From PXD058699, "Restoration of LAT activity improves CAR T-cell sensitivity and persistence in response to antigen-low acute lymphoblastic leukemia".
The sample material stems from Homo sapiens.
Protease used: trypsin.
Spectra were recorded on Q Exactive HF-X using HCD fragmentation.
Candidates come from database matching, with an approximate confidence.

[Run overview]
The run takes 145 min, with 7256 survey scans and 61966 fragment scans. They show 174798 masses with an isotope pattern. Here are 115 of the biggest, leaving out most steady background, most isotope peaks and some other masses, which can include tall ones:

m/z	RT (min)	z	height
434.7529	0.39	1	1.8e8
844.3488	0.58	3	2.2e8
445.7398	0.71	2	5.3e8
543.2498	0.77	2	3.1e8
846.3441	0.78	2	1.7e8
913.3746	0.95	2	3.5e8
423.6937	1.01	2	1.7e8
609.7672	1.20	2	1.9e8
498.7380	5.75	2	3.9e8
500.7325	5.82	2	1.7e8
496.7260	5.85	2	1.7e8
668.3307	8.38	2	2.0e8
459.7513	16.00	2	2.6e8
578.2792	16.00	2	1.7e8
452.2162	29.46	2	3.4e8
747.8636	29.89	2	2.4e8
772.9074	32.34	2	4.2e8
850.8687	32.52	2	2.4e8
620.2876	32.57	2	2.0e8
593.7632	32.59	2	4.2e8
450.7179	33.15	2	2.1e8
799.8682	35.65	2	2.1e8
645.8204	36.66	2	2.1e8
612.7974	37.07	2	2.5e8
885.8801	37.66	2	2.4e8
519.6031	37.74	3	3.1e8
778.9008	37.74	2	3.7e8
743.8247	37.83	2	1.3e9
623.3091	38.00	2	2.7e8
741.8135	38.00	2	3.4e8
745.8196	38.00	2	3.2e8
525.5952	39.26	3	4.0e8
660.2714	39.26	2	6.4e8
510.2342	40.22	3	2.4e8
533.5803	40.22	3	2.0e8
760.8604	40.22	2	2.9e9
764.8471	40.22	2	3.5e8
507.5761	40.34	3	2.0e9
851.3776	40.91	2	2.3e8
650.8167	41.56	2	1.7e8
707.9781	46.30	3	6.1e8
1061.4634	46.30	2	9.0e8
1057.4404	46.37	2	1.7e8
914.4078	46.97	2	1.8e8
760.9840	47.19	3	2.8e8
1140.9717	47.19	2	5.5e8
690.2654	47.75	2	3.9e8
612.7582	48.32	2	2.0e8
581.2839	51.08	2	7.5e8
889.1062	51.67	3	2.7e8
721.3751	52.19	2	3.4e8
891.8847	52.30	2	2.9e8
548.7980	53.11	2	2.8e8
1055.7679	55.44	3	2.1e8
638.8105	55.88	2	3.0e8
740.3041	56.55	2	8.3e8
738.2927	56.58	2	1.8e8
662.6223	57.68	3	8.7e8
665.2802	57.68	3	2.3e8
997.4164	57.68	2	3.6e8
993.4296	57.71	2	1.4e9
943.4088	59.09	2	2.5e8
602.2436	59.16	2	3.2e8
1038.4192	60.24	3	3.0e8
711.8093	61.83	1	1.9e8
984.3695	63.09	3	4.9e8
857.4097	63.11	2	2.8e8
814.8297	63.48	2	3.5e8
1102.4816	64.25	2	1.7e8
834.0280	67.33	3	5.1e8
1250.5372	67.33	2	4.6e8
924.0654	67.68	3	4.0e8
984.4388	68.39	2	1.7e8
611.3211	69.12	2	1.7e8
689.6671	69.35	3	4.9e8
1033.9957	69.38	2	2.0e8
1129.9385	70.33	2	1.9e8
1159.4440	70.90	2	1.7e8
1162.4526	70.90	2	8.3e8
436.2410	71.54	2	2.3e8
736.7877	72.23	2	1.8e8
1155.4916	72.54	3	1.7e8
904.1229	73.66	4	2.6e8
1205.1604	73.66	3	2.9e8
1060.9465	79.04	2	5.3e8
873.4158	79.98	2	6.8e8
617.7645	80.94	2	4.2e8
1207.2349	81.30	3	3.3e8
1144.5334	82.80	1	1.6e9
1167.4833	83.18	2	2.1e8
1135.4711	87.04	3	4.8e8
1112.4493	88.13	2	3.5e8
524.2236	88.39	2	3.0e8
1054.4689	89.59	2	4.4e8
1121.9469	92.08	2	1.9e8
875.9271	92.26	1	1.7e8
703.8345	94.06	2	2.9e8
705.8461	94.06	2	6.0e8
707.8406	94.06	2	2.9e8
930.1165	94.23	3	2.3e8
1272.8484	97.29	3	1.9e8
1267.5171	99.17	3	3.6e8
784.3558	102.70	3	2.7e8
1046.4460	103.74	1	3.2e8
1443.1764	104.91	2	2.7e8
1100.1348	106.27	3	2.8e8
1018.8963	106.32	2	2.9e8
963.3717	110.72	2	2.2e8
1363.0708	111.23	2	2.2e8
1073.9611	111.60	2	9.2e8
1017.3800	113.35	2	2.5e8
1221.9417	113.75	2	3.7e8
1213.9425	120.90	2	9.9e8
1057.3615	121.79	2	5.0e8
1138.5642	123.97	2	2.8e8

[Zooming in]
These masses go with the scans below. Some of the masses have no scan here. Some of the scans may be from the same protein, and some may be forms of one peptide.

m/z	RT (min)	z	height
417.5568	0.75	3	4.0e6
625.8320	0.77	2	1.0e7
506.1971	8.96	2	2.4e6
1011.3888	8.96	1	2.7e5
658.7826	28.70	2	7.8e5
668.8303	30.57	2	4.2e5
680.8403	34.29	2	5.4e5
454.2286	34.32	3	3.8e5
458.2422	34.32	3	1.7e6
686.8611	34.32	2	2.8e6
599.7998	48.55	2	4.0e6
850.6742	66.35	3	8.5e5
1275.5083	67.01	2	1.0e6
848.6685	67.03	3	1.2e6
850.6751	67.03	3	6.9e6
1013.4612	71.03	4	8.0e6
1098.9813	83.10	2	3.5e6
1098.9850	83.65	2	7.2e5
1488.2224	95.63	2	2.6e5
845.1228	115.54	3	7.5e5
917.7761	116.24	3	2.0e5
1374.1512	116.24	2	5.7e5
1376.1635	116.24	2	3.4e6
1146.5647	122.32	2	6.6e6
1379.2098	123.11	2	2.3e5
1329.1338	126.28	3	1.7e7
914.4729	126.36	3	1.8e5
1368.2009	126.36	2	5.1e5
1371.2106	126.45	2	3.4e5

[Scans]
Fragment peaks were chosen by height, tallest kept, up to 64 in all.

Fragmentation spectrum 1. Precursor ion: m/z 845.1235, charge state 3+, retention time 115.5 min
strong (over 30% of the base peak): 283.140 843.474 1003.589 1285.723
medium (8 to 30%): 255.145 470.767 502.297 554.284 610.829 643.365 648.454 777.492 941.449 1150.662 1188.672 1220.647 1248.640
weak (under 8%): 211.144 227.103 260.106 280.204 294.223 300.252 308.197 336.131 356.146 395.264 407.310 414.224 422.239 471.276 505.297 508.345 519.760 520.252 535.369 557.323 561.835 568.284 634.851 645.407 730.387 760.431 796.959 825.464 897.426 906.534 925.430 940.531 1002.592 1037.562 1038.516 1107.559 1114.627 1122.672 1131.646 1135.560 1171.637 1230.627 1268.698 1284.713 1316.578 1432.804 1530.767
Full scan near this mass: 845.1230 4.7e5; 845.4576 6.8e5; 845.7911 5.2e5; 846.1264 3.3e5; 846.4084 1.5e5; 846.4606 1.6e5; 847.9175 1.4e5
Peaks accounted for: 294.22 y2; 407.31 y3; 535.37 y4; 648.45 y5; 777.49 y6; 906.53 y7; 1003.59 y8; 502.30 y8^2; 1131.65 y9; 1188.67 y10; 1285.72 y11; 643.37 y11^2; 796.96 y14^2; 211.14 b2; 395.26 b4; 508.35 b5; 645.41 b6; 760.43 b7; 941.45 b8; 1038.52 b9; 519.76 b9^2; 1135.56 b10; 568.28 b10^2; 1248.64 b11; 1530.77 b14; 1114.63 y9-NH3; 557.32 y9-H2O^2; 1171.64 y10-NH3; 1268.70 y11-NH3; 634.85 y11-NH3^2; 843.47 b8-H3PO4; 422.24 b8-H3PO4^2; 940.53 b9-H3PO4; 470.77 b9-H3PO4^2; 1037.56 b10-H3PO4; 1150.66 b11-H3PO4; 1230.63 b11-H2O; 1432.80 b14-H3PO4; 1107.56 a10; 1220.65 a11; 227.10 PE internal; 283.14 PGQ internal; 308.20 PPI internal; 356.15 PEE internal
First choice: LPLALHDT(+79.97)PPIPGQPEEIQLLR(+6.02)
Probability correct: 0.99
Competing matches: n/a
From: P2X purinoceptor 7 (P2RX7, Q99572)

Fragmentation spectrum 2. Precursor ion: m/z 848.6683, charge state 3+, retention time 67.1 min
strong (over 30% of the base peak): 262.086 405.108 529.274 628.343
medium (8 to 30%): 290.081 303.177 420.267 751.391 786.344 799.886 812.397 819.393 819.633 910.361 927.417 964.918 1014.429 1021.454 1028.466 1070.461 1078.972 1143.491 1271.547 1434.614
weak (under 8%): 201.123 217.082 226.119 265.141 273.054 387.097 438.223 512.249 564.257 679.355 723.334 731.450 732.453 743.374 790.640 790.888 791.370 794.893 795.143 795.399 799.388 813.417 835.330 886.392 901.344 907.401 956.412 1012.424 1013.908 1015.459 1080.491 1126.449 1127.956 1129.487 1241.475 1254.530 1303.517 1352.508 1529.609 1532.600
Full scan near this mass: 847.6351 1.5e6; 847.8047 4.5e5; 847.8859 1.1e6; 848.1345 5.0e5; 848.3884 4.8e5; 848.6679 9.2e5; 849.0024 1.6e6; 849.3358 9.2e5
Peaks accounted for: 303.18 y2; 529.27 y4; 265.14 y4^2; 628.34 y5; 743.37 y6; 910.36 y7; 1126.45 y9; 1241.48 y10; 1532.60 y12; 835.33 y13^2; 1013.91 y16^2; 1070.46 y17^2; 1127.96 y18^2; 290.08 b2; 405.11 b3; 1012.42 b8; 1303.52 b10; 512.25 y4-NH3; 812.40 y7-H3PO4; 927.42 y8-H3PO4; 1028.47 y9-H3PO4; 1143.49 y10-H3PO4; 1271.55 y11-H3PO4; 1352.51 y11-NH3; 1434.61 y12-H3PO4; 786.34 y13-H3PO4^2; 907.40 y15-H3PO4^2; 964.92 y16-H3PO4^2; 1021.45 y17-H3PO4^2; 1078.97 y18-H3PO4^2; 387.10 b3-H2O; 262.09 a2; 217.08 DT internal
First choice: C(+57.02)EDLDELHYQDTDS(+79.97)DVPEQR
Probability correct: 0.99
Competing matches: n/a
From: Myb-related protein B (MYBL2, P10244)

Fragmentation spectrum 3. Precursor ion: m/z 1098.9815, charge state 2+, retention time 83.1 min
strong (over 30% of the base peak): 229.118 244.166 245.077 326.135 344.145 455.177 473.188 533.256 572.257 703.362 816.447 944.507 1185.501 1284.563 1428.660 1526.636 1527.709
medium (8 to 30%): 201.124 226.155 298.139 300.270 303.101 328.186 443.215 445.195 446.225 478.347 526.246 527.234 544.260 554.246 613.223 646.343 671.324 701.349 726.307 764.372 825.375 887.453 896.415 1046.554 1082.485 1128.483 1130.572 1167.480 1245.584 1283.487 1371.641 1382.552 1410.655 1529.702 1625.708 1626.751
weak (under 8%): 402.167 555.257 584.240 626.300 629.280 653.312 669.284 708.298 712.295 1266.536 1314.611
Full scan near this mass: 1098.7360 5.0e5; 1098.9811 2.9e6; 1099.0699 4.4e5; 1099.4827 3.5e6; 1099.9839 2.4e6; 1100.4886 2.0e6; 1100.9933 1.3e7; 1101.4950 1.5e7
Peaks accounted for: 244.17 y2; 446.23 y4; 533.26 y5; 646.34 y6; 703.36 y7; 816.45 y8; 944.51 y10; 1130.57 y12; 1526.64 y16; 1625.71 y17; 245.08 b2; 344.15 b3; 473.19 b4; 572.26 b5; 671.32 b6; 226.16 y2-H2O; 1314.61 y14-H3PO4; 1371.64 y15-H3PO4; 726.31 y15-H2O^2; 1428.66 y16-H3PO4; 764.37 y17-H3PO4^2; 326.14 b3-H2O; 455.18 b4-H2O; 554.25 b5-H2O; 653.31 b6-H2O; 445.20 a4; 544.26 a5; 201.12 LS internal; 229.12 VE internal; 328.19 VEV internal; 443.22 DVEV internal
First choice: EDVEVVGGS(+79.97)DGEGAIGLSSDPK
Probability correct: 0.99
Competing matches: n/a
From: Anaphase-promoting complex subunit CDC26 (CDC26, Q8NHZ8)

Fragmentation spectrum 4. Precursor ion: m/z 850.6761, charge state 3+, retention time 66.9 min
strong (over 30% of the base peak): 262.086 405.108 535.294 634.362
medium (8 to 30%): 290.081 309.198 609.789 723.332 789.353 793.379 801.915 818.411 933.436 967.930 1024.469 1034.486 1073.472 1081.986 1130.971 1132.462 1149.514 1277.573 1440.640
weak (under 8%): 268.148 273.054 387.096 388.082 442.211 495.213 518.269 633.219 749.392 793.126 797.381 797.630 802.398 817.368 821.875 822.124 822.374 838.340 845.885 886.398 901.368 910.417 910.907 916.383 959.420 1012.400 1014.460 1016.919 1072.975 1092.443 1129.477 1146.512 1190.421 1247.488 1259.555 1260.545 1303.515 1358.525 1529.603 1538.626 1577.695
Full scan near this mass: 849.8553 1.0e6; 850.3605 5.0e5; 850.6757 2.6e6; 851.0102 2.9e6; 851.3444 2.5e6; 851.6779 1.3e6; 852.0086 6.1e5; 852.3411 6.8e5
Against scan 2, this peptide measures about 6.02 Da heavier. Recurring here: scan 2's b2, b3 and b10. Moved by the same mass, divided by the ion's charge: scan 2's y2 to 309.20, y4 to 535.29, y4^2 to 268.15, y5 to 634.36, y6 to 749.39.
Peaks accounted for: 309.20 y2; 535.29 y4; 268.15 y4^2; 634.36 y5; 749.39 y6; 916.38 y7; 1132.46 y9; 1247.49 y10; 838.34 y13^2; 1016.92 y16^2; 1130.97 y18^2; 290.08 b2; 405.11 b3; 633.22 b5; 1012.40 b8; 1303.52 b10; 518.27 y4-NH3; 818.41 y7-H3PO4; 933.44 y8-H3PO4; 1034.49 y9-H3PO4; 1149.51 y10-H3PO4; 1277.57 y11-H3PO4; 1358.53 y11-NH3; 1440.64 y12-H3PO4; 1577.70 y13-H3PO4; 789.35 y13-H3PO4^2; 845.89 y14-H3PO4^2; 910.42 y15-H3PO4^2; 967.93 y16-H3PO4^2; 1024.47 y17-H3PO4^2; 1081.99 y18-H3PO4^2; 1146.51 y19-H3PO4^2; 387.10 b3-H2O; 262.09 a2
First choice: C(+57.02)EDLDELHYQDTDS(+79.97)DVPEQR(+6.02)
Probability correct: 0.99
Competing matches: n/a
From: Myb-related protein B (MYBL2, P10244)

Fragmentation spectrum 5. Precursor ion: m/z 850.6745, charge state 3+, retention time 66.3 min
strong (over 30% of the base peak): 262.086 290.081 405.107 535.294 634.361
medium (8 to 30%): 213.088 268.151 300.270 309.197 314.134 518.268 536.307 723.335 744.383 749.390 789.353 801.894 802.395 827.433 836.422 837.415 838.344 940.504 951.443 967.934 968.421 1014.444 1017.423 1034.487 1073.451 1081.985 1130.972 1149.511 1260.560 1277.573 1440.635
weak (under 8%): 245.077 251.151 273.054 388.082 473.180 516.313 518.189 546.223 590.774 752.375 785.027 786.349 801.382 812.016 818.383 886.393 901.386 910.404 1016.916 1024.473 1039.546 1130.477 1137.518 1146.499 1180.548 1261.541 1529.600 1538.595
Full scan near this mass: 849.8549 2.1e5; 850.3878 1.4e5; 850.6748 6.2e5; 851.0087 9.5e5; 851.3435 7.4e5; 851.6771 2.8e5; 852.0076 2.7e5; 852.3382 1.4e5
Same precursor as scan 4. A modification may sit on another residue here, which would move the fragments between the two sites. Shared peaks include that scan's y2, y4, y4^2, y5, y6, y13^2, y16^2 and y18^2.
Peaks accounted for: 309.20 y2; 535.29 y4; 268.15 y4^2; 634.36 y5; 749.39 y6; 836.42 y7; 951.44 y8; 838.34 y13^2; 1016.92 y16^2; 1073.45 y17^2; 1130.97 y18^2; 290.08 b2; 405.11 b3; 518.19 b4; 518.27 y4-NH3; 1034.49 y9-H3PO4; 1149.51 y10-H3PO4; 1277.57 y11-H3PO4; 1440.64 y12-H3PO4; 789.35 y13-H3PO4^2; 967.93 y16-H3PO4^2; 1024.47 y17-H3PO4^2; 1081.99 y18-H3PO4^2; 1146.50 y19-H3PO4^2; 262.09 a2; 245.08 ED internal; 251.15 LH internal; 1017.42 y16^2 isotope
First choice: C(+57.02)EDLDELHYQDT(+79.97)DSDVPEQR(+6.02)
Probability correct: 0.99
Competing matches: n/a
From: Myb-related protein B (MYBL2, P10244)

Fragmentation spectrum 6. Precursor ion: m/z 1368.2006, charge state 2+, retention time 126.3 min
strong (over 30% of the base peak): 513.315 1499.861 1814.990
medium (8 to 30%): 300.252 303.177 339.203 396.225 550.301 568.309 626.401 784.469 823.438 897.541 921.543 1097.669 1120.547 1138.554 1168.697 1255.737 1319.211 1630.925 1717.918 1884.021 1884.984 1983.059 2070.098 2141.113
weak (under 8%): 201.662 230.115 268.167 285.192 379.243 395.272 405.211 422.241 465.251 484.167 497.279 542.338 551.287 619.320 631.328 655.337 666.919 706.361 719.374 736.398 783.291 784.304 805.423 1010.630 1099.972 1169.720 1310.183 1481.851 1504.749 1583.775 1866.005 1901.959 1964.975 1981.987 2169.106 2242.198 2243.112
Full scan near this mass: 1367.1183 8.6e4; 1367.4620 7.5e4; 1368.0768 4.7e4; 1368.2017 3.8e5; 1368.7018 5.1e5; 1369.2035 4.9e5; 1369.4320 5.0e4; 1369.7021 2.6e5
Peaks accounted for: 303.18 y3; 513.32 y5; 626.40 y6; 784.47 y8; 897.54 y9; 1010.63 y10; 1097.67 y11; 1168.70 y12; 1255.74 y13; 1499.86 y15; 1630.93 y16; 1717.92 y17; 1814.99 y18; 1981.99 y19; 268.17 b3; 396.23 b4; 497.28 b5; 568.31 b6; 655.34 b7; 1481.85 y15-H2O; 1884.02 y19-H3PO4; 1964.98 y19-NH3; 1983.06 y20-H3PO4; 2070.10 y21-H3PO4; 2141.11 y22-H3PO4; 2242.20 y23-H3PO4; 550.30 b6-H2O; 551.29 b6-NH3; 736.40 b8-H2O; 823.44 b9-H3PO4; 1138.55 b12-H3PO4; 1319.21 precursor-H3PO4^2; 230.12 QT internal; 339.20 PLQ internal
First choice: GPLQTASVS(+79.97)PSMPFSASLLGTLPIGAR
Probability correct: 0.99
Competing matches: n/a
From: Zinc finger CCCH domain-containing protein 7A (ZC3H7A, Q8IWR0)

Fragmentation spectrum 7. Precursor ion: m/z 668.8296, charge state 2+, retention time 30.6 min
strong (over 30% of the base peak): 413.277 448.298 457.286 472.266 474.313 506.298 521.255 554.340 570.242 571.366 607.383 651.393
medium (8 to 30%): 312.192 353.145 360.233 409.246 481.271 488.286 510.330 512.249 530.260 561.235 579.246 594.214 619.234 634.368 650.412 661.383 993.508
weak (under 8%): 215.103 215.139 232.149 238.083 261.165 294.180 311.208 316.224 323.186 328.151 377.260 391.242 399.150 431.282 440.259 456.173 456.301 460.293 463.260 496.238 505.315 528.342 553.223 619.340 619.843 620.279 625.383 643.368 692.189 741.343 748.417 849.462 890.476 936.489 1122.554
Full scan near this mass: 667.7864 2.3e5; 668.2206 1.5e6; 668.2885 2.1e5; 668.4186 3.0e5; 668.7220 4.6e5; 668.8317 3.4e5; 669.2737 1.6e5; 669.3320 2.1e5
Peaks accounted for: 323.19 y3; 661.38 y6; 748.42 y7; 849.46 y8; 936.49 y9; 993.51 y10; 1122.55 y11; 215.10 b2; 643.37 y6-H2O
First choice: DVEGSTSPQIGDK(+4.03)
Probability correct: 0.85
Competing matches: n/a
From: Cold shock domain-containing protein E1 (CSDE1, O75534)

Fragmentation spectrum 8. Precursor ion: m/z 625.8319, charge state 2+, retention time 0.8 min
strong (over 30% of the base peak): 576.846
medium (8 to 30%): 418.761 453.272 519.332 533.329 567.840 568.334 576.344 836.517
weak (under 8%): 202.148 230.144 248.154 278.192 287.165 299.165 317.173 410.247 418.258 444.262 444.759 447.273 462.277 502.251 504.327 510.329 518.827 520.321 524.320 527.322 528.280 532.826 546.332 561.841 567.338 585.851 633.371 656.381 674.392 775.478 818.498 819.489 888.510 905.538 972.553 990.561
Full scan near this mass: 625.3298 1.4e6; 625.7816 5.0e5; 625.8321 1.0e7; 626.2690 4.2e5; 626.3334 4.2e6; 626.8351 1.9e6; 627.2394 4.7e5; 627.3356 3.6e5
Peaks accounted for: 520.32 y4; 836.52 y7; 418.76 y7^2; 502.25 y8^2; 248.15 b2; 818.50 y7-H2O; 819.49 y7-NH3; 410.25 y7-NH3^2; 905.54 y8-H3PO4; 453.27 y8-H3PO4^2; 519.33 y9-H3PO4^2; 230.14 b2-H2O; 317.17 b3-H3PO4; 633.37 b6-H3PO4; 972.55 b9-H3PO4; 576.85 precursor-H3PO4^2; 656.38 PGR(+6.02)PLE internal
First choice: DK(+4.03)S(+79.97)PGR(+6.02)PLER(+6.02)
Probability correct: 0.99
Competing matches: n/a
From: Citron Rho-interacting kinase (CIT, O14578)

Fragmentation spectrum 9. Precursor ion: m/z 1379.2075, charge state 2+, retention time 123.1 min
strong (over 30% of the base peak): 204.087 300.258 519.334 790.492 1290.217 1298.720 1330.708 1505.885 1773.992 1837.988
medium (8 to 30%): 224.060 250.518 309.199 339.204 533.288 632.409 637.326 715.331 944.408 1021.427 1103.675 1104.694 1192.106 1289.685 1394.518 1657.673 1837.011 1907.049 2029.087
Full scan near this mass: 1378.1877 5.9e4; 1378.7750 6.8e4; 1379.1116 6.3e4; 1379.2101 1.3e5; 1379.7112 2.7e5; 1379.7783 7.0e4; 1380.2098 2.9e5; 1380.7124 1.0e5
Peaks accounted for: 309.20 y3; 519.33 y5; 790.49 y8; 1103.68 y11; 1505.89 y15; 1837.01 y18; 637.33 b7-H2O; 339.20 PLQ internal
First choice: GPLQTASVS(+79.97)PSM(+15.99)PFSASLLGTLPIGAR(+6.02)
Probability correct: 0.60
Competing matches: GPLQTAS(+79.97)VSPSM(+15.99)PFSASLLGTLPIGAR(+6.02) (prob. 0.20); GPLQT(+79.97)ASVSPSM(+15.99)PFSASLLGTLPIGAR(+6.02) (prob. 0.05)
Positional isomers that this scan does not fully resolve.
From: Zinc finger CCCH domain-containing protein 7A (ZC3H7A, Q8IWR0)

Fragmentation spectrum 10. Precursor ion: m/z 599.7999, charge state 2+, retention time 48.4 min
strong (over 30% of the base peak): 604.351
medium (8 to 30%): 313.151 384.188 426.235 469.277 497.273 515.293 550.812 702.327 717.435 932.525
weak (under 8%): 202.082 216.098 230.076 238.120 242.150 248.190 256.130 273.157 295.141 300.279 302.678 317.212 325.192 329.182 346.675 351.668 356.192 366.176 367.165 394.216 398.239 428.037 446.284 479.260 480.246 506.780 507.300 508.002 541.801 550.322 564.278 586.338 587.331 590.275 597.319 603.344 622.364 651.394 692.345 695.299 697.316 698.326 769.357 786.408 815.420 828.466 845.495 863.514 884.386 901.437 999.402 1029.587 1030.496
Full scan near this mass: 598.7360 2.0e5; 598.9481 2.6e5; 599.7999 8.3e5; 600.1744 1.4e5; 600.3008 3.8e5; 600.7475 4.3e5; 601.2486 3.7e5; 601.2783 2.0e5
Peaks accounted for: 325.19 y3; 702.33 y6; 351.67 y6^2; 815.42 y7; 1030.50 y9; 564.28 y10^2; 256.13 b3; 384.19 b4; 497.27 b5; 394.22 y4-H3PO4; 507.30 y5-H3PO4; 604.35 y6-H3PO4; 302.68 y6-H3PO4^2; 717.44 y7-H3PO4; 845.50 y8-H3PO4; 932.53 y9-H3PO4; 1029.59 y10-H3PO4; 515.29 y10-H3PO4^2; 238.12 b3-H2O; 366.18 b4-H2O; 367.17 b4-NH3; 479.26 b5-H2O; 480.25 b5-NH3; 356.19 a4; 469.28 a5; 550.81 precursor-H3PO4^2; 216.10 SQ internal; 242.15 QL internal; 295.14 PSQ-H2O internal; 313.15 PSQ internal; 329.18 SQL internal; 426.24 PSQL internal
First choice: APSQLPLS(+79.97)GSR(+6.02)
Probability correct: 0.95
Competing matches: n/a
From: Kinesin-like protein KIFC1 (KIFC1, Q9BW19)

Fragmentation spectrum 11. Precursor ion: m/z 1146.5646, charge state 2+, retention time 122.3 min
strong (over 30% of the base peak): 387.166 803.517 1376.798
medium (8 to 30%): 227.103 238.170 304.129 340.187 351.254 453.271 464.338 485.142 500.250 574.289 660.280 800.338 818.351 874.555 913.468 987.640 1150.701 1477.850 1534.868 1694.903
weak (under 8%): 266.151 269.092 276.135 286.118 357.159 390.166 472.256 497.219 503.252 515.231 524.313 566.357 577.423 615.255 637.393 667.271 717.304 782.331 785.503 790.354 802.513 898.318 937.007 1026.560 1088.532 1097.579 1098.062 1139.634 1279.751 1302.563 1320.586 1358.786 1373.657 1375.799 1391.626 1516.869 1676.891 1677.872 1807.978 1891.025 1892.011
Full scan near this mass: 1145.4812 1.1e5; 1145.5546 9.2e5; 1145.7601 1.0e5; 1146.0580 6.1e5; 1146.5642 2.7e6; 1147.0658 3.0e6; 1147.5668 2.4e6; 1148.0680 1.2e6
Peaks accounted for: no ion series assigned
First choice: no reliable match

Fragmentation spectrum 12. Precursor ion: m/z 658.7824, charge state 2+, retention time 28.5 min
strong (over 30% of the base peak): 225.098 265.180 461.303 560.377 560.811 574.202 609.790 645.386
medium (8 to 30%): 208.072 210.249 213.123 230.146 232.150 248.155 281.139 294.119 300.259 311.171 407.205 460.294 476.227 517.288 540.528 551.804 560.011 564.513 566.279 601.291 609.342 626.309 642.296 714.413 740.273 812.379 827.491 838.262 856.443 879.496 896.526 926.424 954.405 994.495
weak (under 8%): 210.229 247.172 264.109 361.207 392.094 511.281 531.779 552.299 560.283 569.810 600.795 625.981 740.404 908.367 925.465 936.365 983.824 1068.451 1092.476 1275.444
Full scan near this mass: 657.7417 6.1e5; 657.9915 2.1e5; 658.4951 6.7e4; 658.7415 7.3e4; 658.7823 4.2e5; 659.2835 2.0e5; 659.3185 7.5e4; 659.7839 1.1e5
Peaks accounted for: 265.18 y2; 461.30 y4; 645.39 y6; 812.38 y7; 925.47 y8; 1092.48 y9; 225.10 b2; 392.09 b3; 247.17 y2-H2O; 248.16 y2-NH3; 714.41 y7-H3PO4; 827.49 y8-H3PO4; 994.50 y9-H3PO4; 566.28 y10-H3PO4^2; 294.12 b3-H3PO4; 407.21 b4-H3PO4; 574.20 b5-H3PO4; 838.26 b7-H2O; 954.41 b9-H3PO4; 1068.45 b10-H3PO4; 609.79 precursor-H3PO4^2; 311.17 PVN internal
First choice: SHS(+79.97)LS(+79.97)PSPVNK(+4.03)
Probability correct: 0.99
Competing matches: n/a
From: Centrosomal protein of 95 kDa (CEP95, Q96GE4)

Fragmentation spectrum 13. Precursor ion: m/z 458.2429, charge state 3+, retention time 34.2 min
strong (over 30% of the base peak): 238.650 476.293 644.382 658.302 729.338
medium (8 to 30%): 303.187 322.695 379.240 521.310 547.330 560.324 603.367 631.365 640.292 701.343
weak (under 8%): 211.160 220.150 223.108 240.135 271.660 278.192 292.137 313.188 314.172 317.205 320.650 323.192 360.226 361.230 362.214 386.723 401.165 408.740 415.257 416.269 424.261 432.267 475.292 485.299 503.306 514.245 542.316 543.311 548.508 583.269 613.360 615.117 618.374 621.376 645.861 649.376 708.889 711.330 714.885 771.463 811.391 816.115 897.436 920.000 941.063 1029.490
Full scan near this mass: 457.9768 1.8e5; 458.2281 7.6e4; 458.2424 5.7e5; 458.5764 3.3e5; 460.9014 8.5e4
Peaks accounted for: 379.24 y3; 476.29 y4; 238.65 y4^2; 547.33 y5; 644.38 y6; 322.70 y6^2; 386.72 y8^2; 220.15 b2; 401.17 b3; 514.25 b4; 658.30 b6; 729.34 b7; 897.44 b9; 361.23 y3-H2O; 362.21 y3-NH3; 303.19 b3-H3PO4; 416.27 b4-H3PO4; 503.31 b5-H3PO4; 583.27 b5-H2O; 292.14 b5-H2O^2; 560.32 b6-H3PO4; 640.29 b6-H2O; 320.65 b6-H2O^2; 631.37 b7-H3PO4; 711.33 b7-H2O; 701.34 a7; 240.14 APA internal
First choice: R(+6.02)GT(+79.97)LSGAPAPPTR(+6.02)
Probability correct: 0.99
Competing matches: n/a
From: Kinesin-like protein KIFC1 (KIFC1, Q9BW19)

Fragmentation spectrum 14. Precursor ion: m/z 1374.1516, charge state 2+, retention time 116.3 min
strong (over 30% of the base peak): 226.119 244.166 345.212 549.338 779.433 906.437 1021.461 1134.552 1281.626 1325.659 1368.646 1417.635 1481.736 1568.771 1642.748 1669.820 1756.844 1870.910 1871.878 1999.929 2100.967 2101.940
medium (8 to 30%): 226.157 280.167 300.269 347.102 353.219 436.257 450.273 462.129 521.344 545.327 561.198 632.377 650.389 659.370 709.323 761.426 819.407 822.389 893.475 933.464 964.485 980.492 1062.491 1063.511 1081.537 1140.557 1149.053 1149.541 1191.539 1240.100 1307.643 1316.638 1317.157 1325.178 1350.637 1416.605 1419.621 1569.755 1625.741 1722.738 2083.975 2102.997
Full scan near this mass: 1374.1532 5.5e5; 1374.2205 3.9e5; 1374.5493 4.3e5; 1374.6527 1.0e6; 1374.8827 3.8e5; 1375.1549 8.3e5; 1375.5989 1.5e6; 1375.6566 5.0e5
Peaks accounted for: 244.17 y2; 345.21 y3; 545.33 y5; 659.37 y6; 819.41 y7; 906.44 y8; 1021.46 y9; 1134.55 y10; 1281.63 y11; 1368.65 y12; 1481.74 y13; 1568.77 y14; 1669.82 y15; 1756.84 y16; 1870.91 y17; 1999.93 y18; 2100.97 y19; 1149.05 y21^2; 226.16 y2-H2O; 1350.64 y12-H2O; 2083.98 y19-NH3; 1140.56 y21-NH3^2; 1240.10 y23-H3PO4^2; 353.22 b4-H3PO4; 450.27 b5-H3PO4; 549.34 b6-H3PO4; 650.39 b7-H3PO4; 779.43 b8-H3PO4; 893.48 b9-H3PO4; 980.49 b10-H3PO4; 1081.54 b11-H3PO4; 1325.18 precursor-H3PO4^2
First choice: VALS(+79.97)PVTENSTSLSFLDSC(+57.02)NSLTPK
Probability correct: 0.99
Competing matches: n/a
From: Myb-related protein B (MYBL2, P10244)

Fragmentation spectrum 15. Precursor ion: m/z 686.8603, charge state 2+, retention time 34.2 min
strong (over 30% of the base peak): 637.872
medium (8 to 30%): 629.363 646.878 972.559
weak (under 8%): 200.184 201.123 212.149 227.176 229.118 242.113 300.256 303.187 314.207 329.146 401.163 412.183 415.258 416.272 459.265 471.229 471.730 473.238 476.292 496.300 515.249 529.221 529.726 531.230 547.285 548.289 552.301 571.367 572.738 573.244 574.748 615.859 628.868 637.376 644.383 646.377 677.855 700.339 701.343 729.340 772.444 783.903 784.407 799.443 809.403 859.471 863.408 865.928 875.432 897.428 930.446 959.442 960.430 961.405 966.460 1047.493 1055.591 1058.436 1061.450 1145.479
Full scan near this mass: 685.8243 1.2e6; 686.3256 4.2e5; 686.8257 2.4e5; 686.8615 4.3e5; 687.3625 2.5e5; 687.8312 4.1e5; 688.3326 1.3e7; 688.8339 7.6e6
Same neutral mass as scan 13, in a different charge state and at about the same time. The peaks in common include that scan's b3, b7, b9, y4 and y6.
Peaks accounted for: 476.29 y4; 644.38 y6; 772.44 y8; 859.47 y9; 972.56 y10; 401.16 b3; 729.34 b7; 897.43 b9; 459.27 y4-NH3; 1055.59 y11-H3PO4; 303.19 b3-H3PO4; 416.27 b4-H3PO4; 701.34 a7; 637.87 precursor-H3PO4^2; 677.86 precursor-H2O^2; 201.12 LS internal
First choice: R(+6.02)GT(+79.97)LSGAPAPPTR(+6.02)
Probability correct: 0.99
Competing matches: n/a
From: Kinesin-like protein KIFC1 (KIFC1, Q9BW19)

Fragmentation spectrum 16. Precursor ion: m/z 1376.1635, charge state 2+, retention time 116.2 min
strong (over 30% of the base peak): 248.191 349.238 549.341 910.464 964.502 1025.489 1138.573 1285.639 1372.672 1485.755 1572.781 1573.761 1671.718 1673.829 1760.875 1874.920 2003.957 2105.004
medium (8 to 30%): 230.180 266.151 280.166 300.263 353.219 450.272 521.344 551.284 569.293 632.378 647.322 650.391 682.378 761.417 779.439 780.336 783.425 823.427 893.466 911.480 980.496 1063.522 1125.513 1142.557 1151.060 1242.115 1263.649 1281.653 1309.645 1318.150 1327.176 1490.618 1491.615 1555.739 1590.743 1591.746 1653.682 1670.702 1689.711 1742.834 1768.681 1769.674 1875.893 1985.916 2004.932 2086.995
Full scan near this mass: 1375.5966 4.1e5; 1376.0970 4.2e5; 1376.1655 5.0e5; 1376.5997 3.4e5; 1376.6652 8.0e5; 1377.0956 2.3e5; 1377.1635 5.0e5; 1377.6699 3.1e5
Relative to scan 14, this peptide measures about 4.02 Da heavier. Shifted by that mass: that scan's y2 to 248.19, y3 to 349.24, y7 to 823.43, y8 to 910.46, y9 to 1025.49.
Peaks accounted for: 248.19 y2; 349.24 y3; 823.43 y7; 910.46 y8; 1025.49 y9; 1138.57 y10; 1285.64 y11; 1372.67 y12; 1485.76 y13; 1572.78 y14; 1673.83 y15; 1760.88 y16; 1874.92 y17; 2003.96 y18; 2105.00 y19; 1151.06 y21^2; 647.32 b6; 230.18 y2-H2O; 2087.00 y19-H2O; 1142.56 y21-NH3^2; 1242.12 y23-H3PO4^2; 353.22 b4-H3PO4; 450.27 b5-H3PO4; 549.34 b6-H3PO4; 650.39 b7-H3PO4; 779.44 b8-H3PO4; 893.47 b9-H3PO4; 980.50 b10-H3PO4; 1327.18 precursor-H3PO4^2
First choice: VALS(+79.97)PVTENSTSLSFLDSC(+57.02)NSLTPK(+4.03)
Probability correct: 0.99
Competing matches: n/a
From: Myb-related protein B (MYBL2, P10244)

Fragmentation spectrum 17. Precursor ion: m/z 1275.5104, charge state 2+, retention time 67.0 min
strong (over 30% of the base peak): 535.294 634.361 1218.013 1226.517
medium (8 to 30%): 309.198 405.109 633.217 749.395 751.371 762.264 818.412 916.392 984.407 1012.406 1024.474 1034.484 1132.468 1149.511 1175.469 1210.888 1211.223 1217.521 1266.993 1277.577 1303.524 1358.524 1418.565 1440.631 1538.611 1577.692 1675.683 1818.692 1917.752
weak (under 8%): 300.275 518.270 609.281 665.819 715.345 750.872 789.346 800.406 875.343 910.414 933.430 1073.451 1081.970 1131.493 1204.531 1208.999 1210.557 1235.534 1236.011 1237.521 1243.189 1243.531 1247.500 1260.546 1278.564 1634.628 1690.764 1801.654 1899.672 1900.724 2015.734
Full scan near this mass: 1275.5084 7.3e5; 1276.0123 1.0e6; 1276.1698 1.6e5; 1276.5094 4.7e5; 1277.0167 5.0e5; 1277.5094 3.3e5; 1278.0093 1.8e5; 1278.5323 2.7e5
Same neutral mass as scan 4, at another charge and at about the same time. The peaks in common include scan 4's b10, y2, y4, y5, y6, y7, y9 and y10.
Peaks accounted for: 309.20 y2; 535.29 y4; 634.36 y5; 749.40 y6; 916.39 y7; 1132.47 y9; 1247.50 y10; 1538.61 y12; 1675.68 y13; 1073.45 y17^2; 405.11 b3; 633.22 b5; 762.26 b6; 875.34 b7; 1012.41 b8; 1175.47 b9; 1303.52 b10; 1418.57 b11; 1634.63 b13; 1801.65 b14; 2015.73 b16; 518.27 y4-NH3; 818.41 y7-H3PO4; 933.43 y8-H3PO4; 1034.48 y9-H3PO4; 1149.51 y10-H3PO4; 1277.58 y11-H3PO4; 1358.52 y11-NH3; 1440.63 y12-H3PO4; 1577.69 y13-H3PO4; 789.35 y13-H3PO4^2; 1690.76 y14-H3PO4; 910.41 y15-H3PO4^2; 1024.47 y17-H3PO4^2; 1081.97 y18-H3PO4^2; 1818.69 b15-H3PO4; 1917.75 b16-H3PO4; 984.41 a8; 1226.52 precursor-H3PO4^2; 1266.99 precursor-NH3^2
First choice: C(+57.02)EDLDELHYQDTDS(+79.97)DVPEQR(+6.02)
Probability correct: 0.99
Competing matches: n/a
From: Myb-related protein B (MYBL2, P10244)

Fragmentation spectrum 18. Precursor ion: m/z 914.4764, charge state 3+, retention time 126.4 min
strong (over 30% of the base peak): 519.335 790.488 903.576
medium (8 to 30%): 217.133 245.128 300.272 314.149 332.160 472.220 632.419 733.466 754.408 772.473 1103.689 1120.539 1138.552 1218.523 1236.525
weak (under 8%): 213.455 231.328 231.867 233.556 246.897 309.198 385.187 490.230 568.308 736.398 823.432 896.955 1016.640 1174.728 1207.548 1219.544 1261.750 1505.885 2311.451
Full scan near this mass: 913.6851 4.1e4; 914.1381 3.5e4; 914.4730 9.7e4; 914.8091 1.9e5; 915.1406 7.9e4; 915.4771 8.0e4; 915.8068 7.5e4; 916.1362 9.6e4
Against scan 6, this peptide measures about 6.02 Da heavier. Recurring here: scan 6's b6. Shifted by that mass: scan 6's y3 to 309.20, y5 to 519.34, y6 to 632.42, y8 to 790.49, y9 to 903.58.
Peaks accounted for: 309.20 y3; 519.34 y5; 632.42 y6; 733.47 y7; 790.49 y8; 903.58 y9; 1103.69 y11; 1174.73 y12; 1261.75 y13; 1505.89 y15; 568.31 b6; 754.41 b8; 1236.53 b12; 772.47 y8-H2O; 736.40 b8-H2O; 823.43 b9-H3PO4; 1138.55 b12-H3PO4; 1218.52 b12-H2O; 217.13 PF-CO internal; 245.13 PF internal; 314.15 PFS-H2O internal; 332.16 PFS internal; 490.23 PFSAS internal
First choice: GPLQTASVS(+79.97)PSMPFSASLLGTLPIGAR(+6.02)
Probability correct: 0.90
Competing matches: GPLQTASVSPS(+79.97)MPFSASLLGTLPIGAR(+6.02) (prob. 0.05)
Positional isomers that this scan does not fully resolve.
From: Zinc finger CCCH domain-containing protein 7A (ZC3H7A, Q8IWR0)

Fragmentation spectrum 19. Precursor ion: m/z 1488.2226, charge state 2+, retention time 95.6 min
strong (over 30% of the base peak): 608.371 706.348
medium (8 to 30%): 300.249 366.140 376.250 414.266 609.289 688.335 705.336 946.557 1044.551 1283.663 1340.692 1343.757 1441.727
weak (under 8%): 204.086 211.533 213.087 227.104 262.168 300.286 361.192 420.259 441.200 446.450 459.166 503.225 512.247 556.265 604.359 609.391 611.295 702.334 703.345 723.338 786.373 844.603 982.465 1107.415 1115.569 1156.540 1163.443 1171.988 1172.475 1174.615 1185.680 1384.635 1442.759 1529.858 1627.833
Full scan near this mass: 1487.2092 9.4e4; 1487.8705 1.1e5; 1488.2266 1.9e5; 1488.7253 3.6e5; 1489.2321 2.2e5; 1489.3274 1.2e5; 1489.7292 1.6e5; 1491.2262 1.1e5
Peaks accounted for: 512.25 y4; 609.29 y5; 706.35 y6; 1044.55 y10; 1115.57 y11; 1283.66 y13; 1340.69 y14; 1441.73 y15; 1627.83 y17; 786.37 b8; 414.27 y4-H3PO4; 608.37 y6-H3PO4; 688.34 y6-H2O; 946.56 y10-H3PO4; 1185.68 y13-H3PO4; 1343.76 y15-H3PO4; 1529.86 y17-H3PO4; 213.09 b2-H2O; 459.17 PPPS(+79.97) internal
First choice: ETSTNGPVSQEAFSVTGPAAPGALPPPS(+79.97)PK(+4.03)
Probability correct: 0.90
Competing matches: n/a
From: Isoform 2 of E3 ubiquitin-protein ligase ZNF598 (ZNF598, Q86UK7-2)

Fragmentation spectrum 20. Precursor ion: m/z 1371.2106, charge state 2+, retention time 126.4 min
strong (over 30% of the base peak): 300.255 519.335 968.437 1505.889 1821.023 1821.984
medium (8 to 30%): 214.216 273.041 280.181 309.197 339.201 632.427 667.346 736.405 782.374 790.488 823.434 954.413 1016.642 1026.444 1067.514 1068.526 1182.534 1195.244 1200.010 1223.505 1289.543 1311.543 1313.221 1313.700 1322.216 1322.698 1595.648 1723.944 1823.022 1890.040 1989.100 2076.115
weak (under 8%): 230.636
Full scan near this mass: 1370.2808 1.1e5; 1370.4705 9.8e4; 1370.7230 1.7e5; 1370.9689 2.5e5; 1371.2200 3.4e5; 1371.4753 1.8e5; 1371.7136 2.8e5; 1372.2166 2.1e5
Same neutral mass as scan 18, in a different charge state and at about the same time. The peaks in common include that scan's y3, y5, y6, y8 and y15.
Peaks accounted for: 309.20 y3; 519.34 y5; 632.43 y6; 790.49 y8; 1016.64 y10; 1505.89 y15; 1723.94 y17; 1821.02 y18; 1890.04 y19-H3PO4; 1989.10 y20-H3PO4; 2076.12 y21-H3PO4; 736.41 b8-H2O; 823.43 b9-H3PO4; 1322.22 precursor-H3PO4^2; 339.20 PLQ internal
First choice: GPLQTASVS(+79.97)PSMPFSASLLGTLPIGAR(+6.02)
Probability correct: 0.80
Competing matches: GPLQTAS(+79.97)VSPSMPFSASLLGTLPIGAR(+6.02) (prob. 0.05)
Positional isomers that this scan does not fully resolve.
From: Zinc finger CCCH domain-containing protein 7A (ZC3H7A, Q8IWR0)

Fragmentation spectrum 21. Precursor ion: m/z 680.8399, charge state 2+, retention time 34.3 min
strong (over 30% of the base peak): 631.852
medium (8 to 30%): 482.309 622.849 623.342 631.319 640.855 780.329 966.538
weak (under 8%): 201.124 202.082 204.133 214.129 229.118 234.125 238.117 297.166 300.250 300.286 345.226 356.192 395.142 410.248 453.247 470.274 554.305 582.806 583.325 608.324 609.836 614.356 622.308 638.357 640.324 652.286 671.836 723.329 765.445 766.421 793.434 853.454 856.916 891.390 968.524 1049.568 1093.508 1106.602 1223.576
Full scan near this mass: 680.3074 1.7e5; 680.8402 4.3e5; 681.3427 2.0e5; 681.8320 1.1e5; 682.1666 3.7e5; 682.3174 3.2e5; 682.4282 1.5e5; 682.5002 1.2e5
Peaks accounted for: 470.27 y4; 638.36 y6; 766.42 y8; 853.45 y9; 966.54 y10; 214.13 b2; 395.14 b3; 652.29 b6; 723.33 b7; 356.19 y3-NH3; 453.25 y4-NH3; 1049.57 y11-H3PO4; 1106.60 y12-H3PO4; 297.17 b3-H3PO4; 410.25 b4-H3PO4; 554.31 b6-H3PO4; 793.43 b9-H3PO4; 631.85 precursor-H3PO4^2; 671.84 precursor-H2O^2; 201.12 LS internal
First choice: RGT(+79.97)LSGAPAPPTR
Probability correct: 0.99
Competing matches: n/a
From: Kinesin-like protein KIFC1 (KIFC1, Q9BW19)

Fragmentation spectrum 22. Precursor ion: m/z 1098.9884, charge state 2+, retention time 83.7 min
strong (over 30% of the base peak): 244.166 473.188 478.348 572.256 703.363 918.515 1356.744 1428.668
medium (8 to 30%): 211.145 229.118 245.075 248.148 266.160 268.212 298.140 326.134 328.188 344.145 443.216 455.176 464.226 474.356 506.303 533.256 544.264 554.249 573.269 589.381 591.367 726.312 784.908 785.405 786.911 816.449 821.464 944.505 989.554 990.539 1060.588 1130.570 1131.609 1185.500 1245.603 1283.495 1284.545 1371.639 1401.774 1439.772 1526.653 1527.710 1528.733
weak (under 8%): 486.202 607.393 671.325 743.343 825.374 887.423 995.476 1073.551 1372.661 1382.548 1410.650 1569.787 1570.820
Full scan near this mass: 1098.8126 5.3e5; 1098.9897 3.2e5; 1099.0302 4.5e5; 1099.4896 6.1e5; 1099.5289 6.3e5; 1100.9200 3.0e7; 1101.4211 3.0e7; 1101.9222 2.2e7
The same precursor as scan 3. Recurring here: that scan's b5, b6, y2, y5, y7, y8, y10 and y12.
Peaks accounted for: 244.17 y2; 533.26 y5; 703.36 y7; 816.45 y8; 944.51 y10; 1073.55 y11; 1130.57 y12; 1245.60 y13; 245.08 b2; 344.15 b3; 473.19 b4; 572.26 b5; 671.33 b6; 1371.64 y15-H3PO4; 726.31 y15-H2O^2; 1428.67 y16-H3PO4; 326.13 b3-H2O; 455.18 b4-H2O; 554.25 b5-H2O; 544.26 a5; 328.19 VEV internal; 443.22 DVEV internal
First choice: EDVEVVGGS(+79.97)DGEGAIGLSSDPK
Probability correct: 0.90
Competing matches: n/a
From: Anaphase-promoting complex subunit CDC26 (CDC26, Q8NHZ8)

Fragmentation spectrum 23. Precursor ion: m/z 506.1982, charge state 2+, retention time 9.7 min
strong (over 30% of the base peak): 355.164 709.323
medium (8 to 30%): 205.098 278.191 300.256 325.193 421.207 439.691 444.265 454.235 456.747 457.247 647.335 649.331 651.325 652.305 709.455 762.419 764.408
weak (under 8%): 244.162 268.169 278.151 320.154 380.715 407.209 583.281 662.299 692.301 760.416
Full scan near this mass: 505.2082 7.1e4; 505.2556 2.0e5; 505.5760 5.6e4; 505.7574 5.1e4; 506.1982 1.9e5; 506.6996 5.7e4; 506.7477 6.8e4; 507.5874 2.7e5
Peaks accounted for: 268.17 y2; 325.19 y3; 454.24 y4; 583.28 y5; 205.10 b2; 652.31 y6-H3PO4; 709.32 y7-H3PO4; 355.16 y7-H3PO4^2
First choice: GFGS(+79.97)EEGSR(+6.02)
Probability correct: 0.99
Competing matches: n/a
From: RNA-binding protein 8A (RBM8A, Q9Y5S9)

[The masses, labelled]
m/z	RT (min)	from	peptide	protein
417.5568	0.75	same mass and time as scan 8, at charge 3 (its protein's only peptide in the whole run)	DK(+4.03)S(+79.97)PGR(+6.02)PLER(+6.02)	CIT (rests on one peptide)
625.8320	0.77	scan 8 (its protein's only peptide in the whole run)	DK(+4.03)S(+79.97)PGR(+6.02)PLER(+6.02)	CIT (rests on one peptide)
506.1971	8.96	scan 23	GFGS(+79.97)EEGSR(+6.02)	RBM8A
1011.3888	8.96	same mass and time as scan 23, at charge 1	GFGS(+79.97)EEGSR(+6.02)	RBM8A
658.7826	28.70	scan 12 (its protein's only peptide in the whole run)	SHS(+79.97)LS(+79.97)PSPVNK(+4.03)	CEP95 (rests on one peptide)
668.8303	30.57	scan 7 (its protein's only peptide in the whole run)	DVEGSTSPQIGDK(+4.03)	CSDE1 (rests on one peptide)
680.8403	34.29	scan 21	RGT(+79.97)LSGAPAPPTR	KIFC1
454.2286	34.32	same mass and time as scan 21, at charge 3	RGT(+79.97)LSGAPAPPTR	KIFC1
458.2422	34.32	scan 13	R(+6.02)GT(+79.97)LSGAPAPPTR(+6.02)	KIFC1
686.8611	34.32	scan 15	R(+6.02)GT(+79.97)LSGAPAPPTR(+6.02)	KIFC1
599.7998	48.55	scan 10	APSQLPLS(+79.97)GSR(+6.02)	KIFC1
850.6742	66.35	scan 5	C(+57.02)EDLDELHYQDT(+79.97)DSDVPEQR(+6.02)	MYBL2
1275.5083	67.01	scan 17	C(+57.02)EDLDELHYQDTDS(+79.97)DVPEQR(+6.02)	MYBL2
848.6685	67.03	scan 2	C(+57.02)EDLDELHYQDTDS(+79.97)DVPEQR	MYBL2
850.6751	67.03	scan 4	C(+57.02)EDLDELHYQDTDS(+79.97)DVPEQR(+6.02)	MYBL2
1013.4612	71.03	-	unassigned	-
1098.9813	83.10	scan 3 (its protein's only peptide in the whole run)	EDVEVVGGS(+79.97)DGEGAIGLSSDPK	CDC26 (rests on one peptide)
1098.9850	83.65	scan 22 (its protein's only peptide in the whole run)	EDVEVVGGS(+79.97)DGEGAIGLSSDPK	CDC26 (rests on one peptide)
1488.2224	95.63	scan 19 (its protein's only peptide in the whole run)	ETSTNGPVSQEAFSVTGPAAPGALPPPS(+79.97)PK(+4.03)	ZNF598 (rests on one peptide)
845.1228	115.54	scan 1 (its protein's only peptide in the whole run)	LPLALHDT(+79.97)PPIPGQPEEIQLLR(+6.02)	P2RX7 (rests on one peptide)
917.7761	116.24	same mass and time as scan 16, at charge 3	VALS(+79.97)PVTENSTSLSFLDSC(+57.02)NSLTPK(+4.03)	MYBL2
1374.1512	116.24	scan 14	VALS(+79.97)PVTENSTSLSFLDSC(+57.02)NSLTPK	MYBL2
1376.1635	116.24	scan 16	VALS(+79.97)PVTENSTSLSFLDSC(+57.02)NSLTPK(+4.03)	MYBL2
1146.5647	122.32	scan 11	unassigned	-
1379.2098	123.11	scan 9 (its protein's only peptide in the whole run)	GPLQTASVS(+79.97)PSM(+15.99)PFSASLLGTLPIGAR(+6.02) (site uncertain)	ZC3H7A (rests on one peptide)
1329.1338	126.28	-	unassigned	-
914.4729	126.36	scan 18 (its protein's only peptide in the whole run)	GPLQTASVS(+79.97)PSMPFSASLLGTLPIGAR(+6.02) (site uncertain)	ZC3H7A (rests on one peptide)
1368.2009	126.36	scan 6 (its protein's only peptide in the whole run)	GPLQTASVS(+79.97)PSMPFSASLLGTLPIGAR	ZC3H7A (rests on one peptide)
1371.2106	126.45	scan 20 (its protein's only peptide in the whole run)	GPLQTASVS(+79.97)PSMPFSASLLGTLPIGAR(+6.02) (site uncertain)	ZC3H7A (rests on one peptide)

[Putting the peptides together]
- Scans 2, 4, 5, 14, 16 and 17: 2 peptides of Myb-related protein B (MYBL2, P10244). These scans cover residues 7-26 and 418-442 of its 700 residues.
- Scans 10, 13, 15 and 21: 2 peptides of Kinesin-like protein KIFC1 (KIFC1, Q9BW19). These scans cover residues 24-34 and 357-369 of its 673 residues.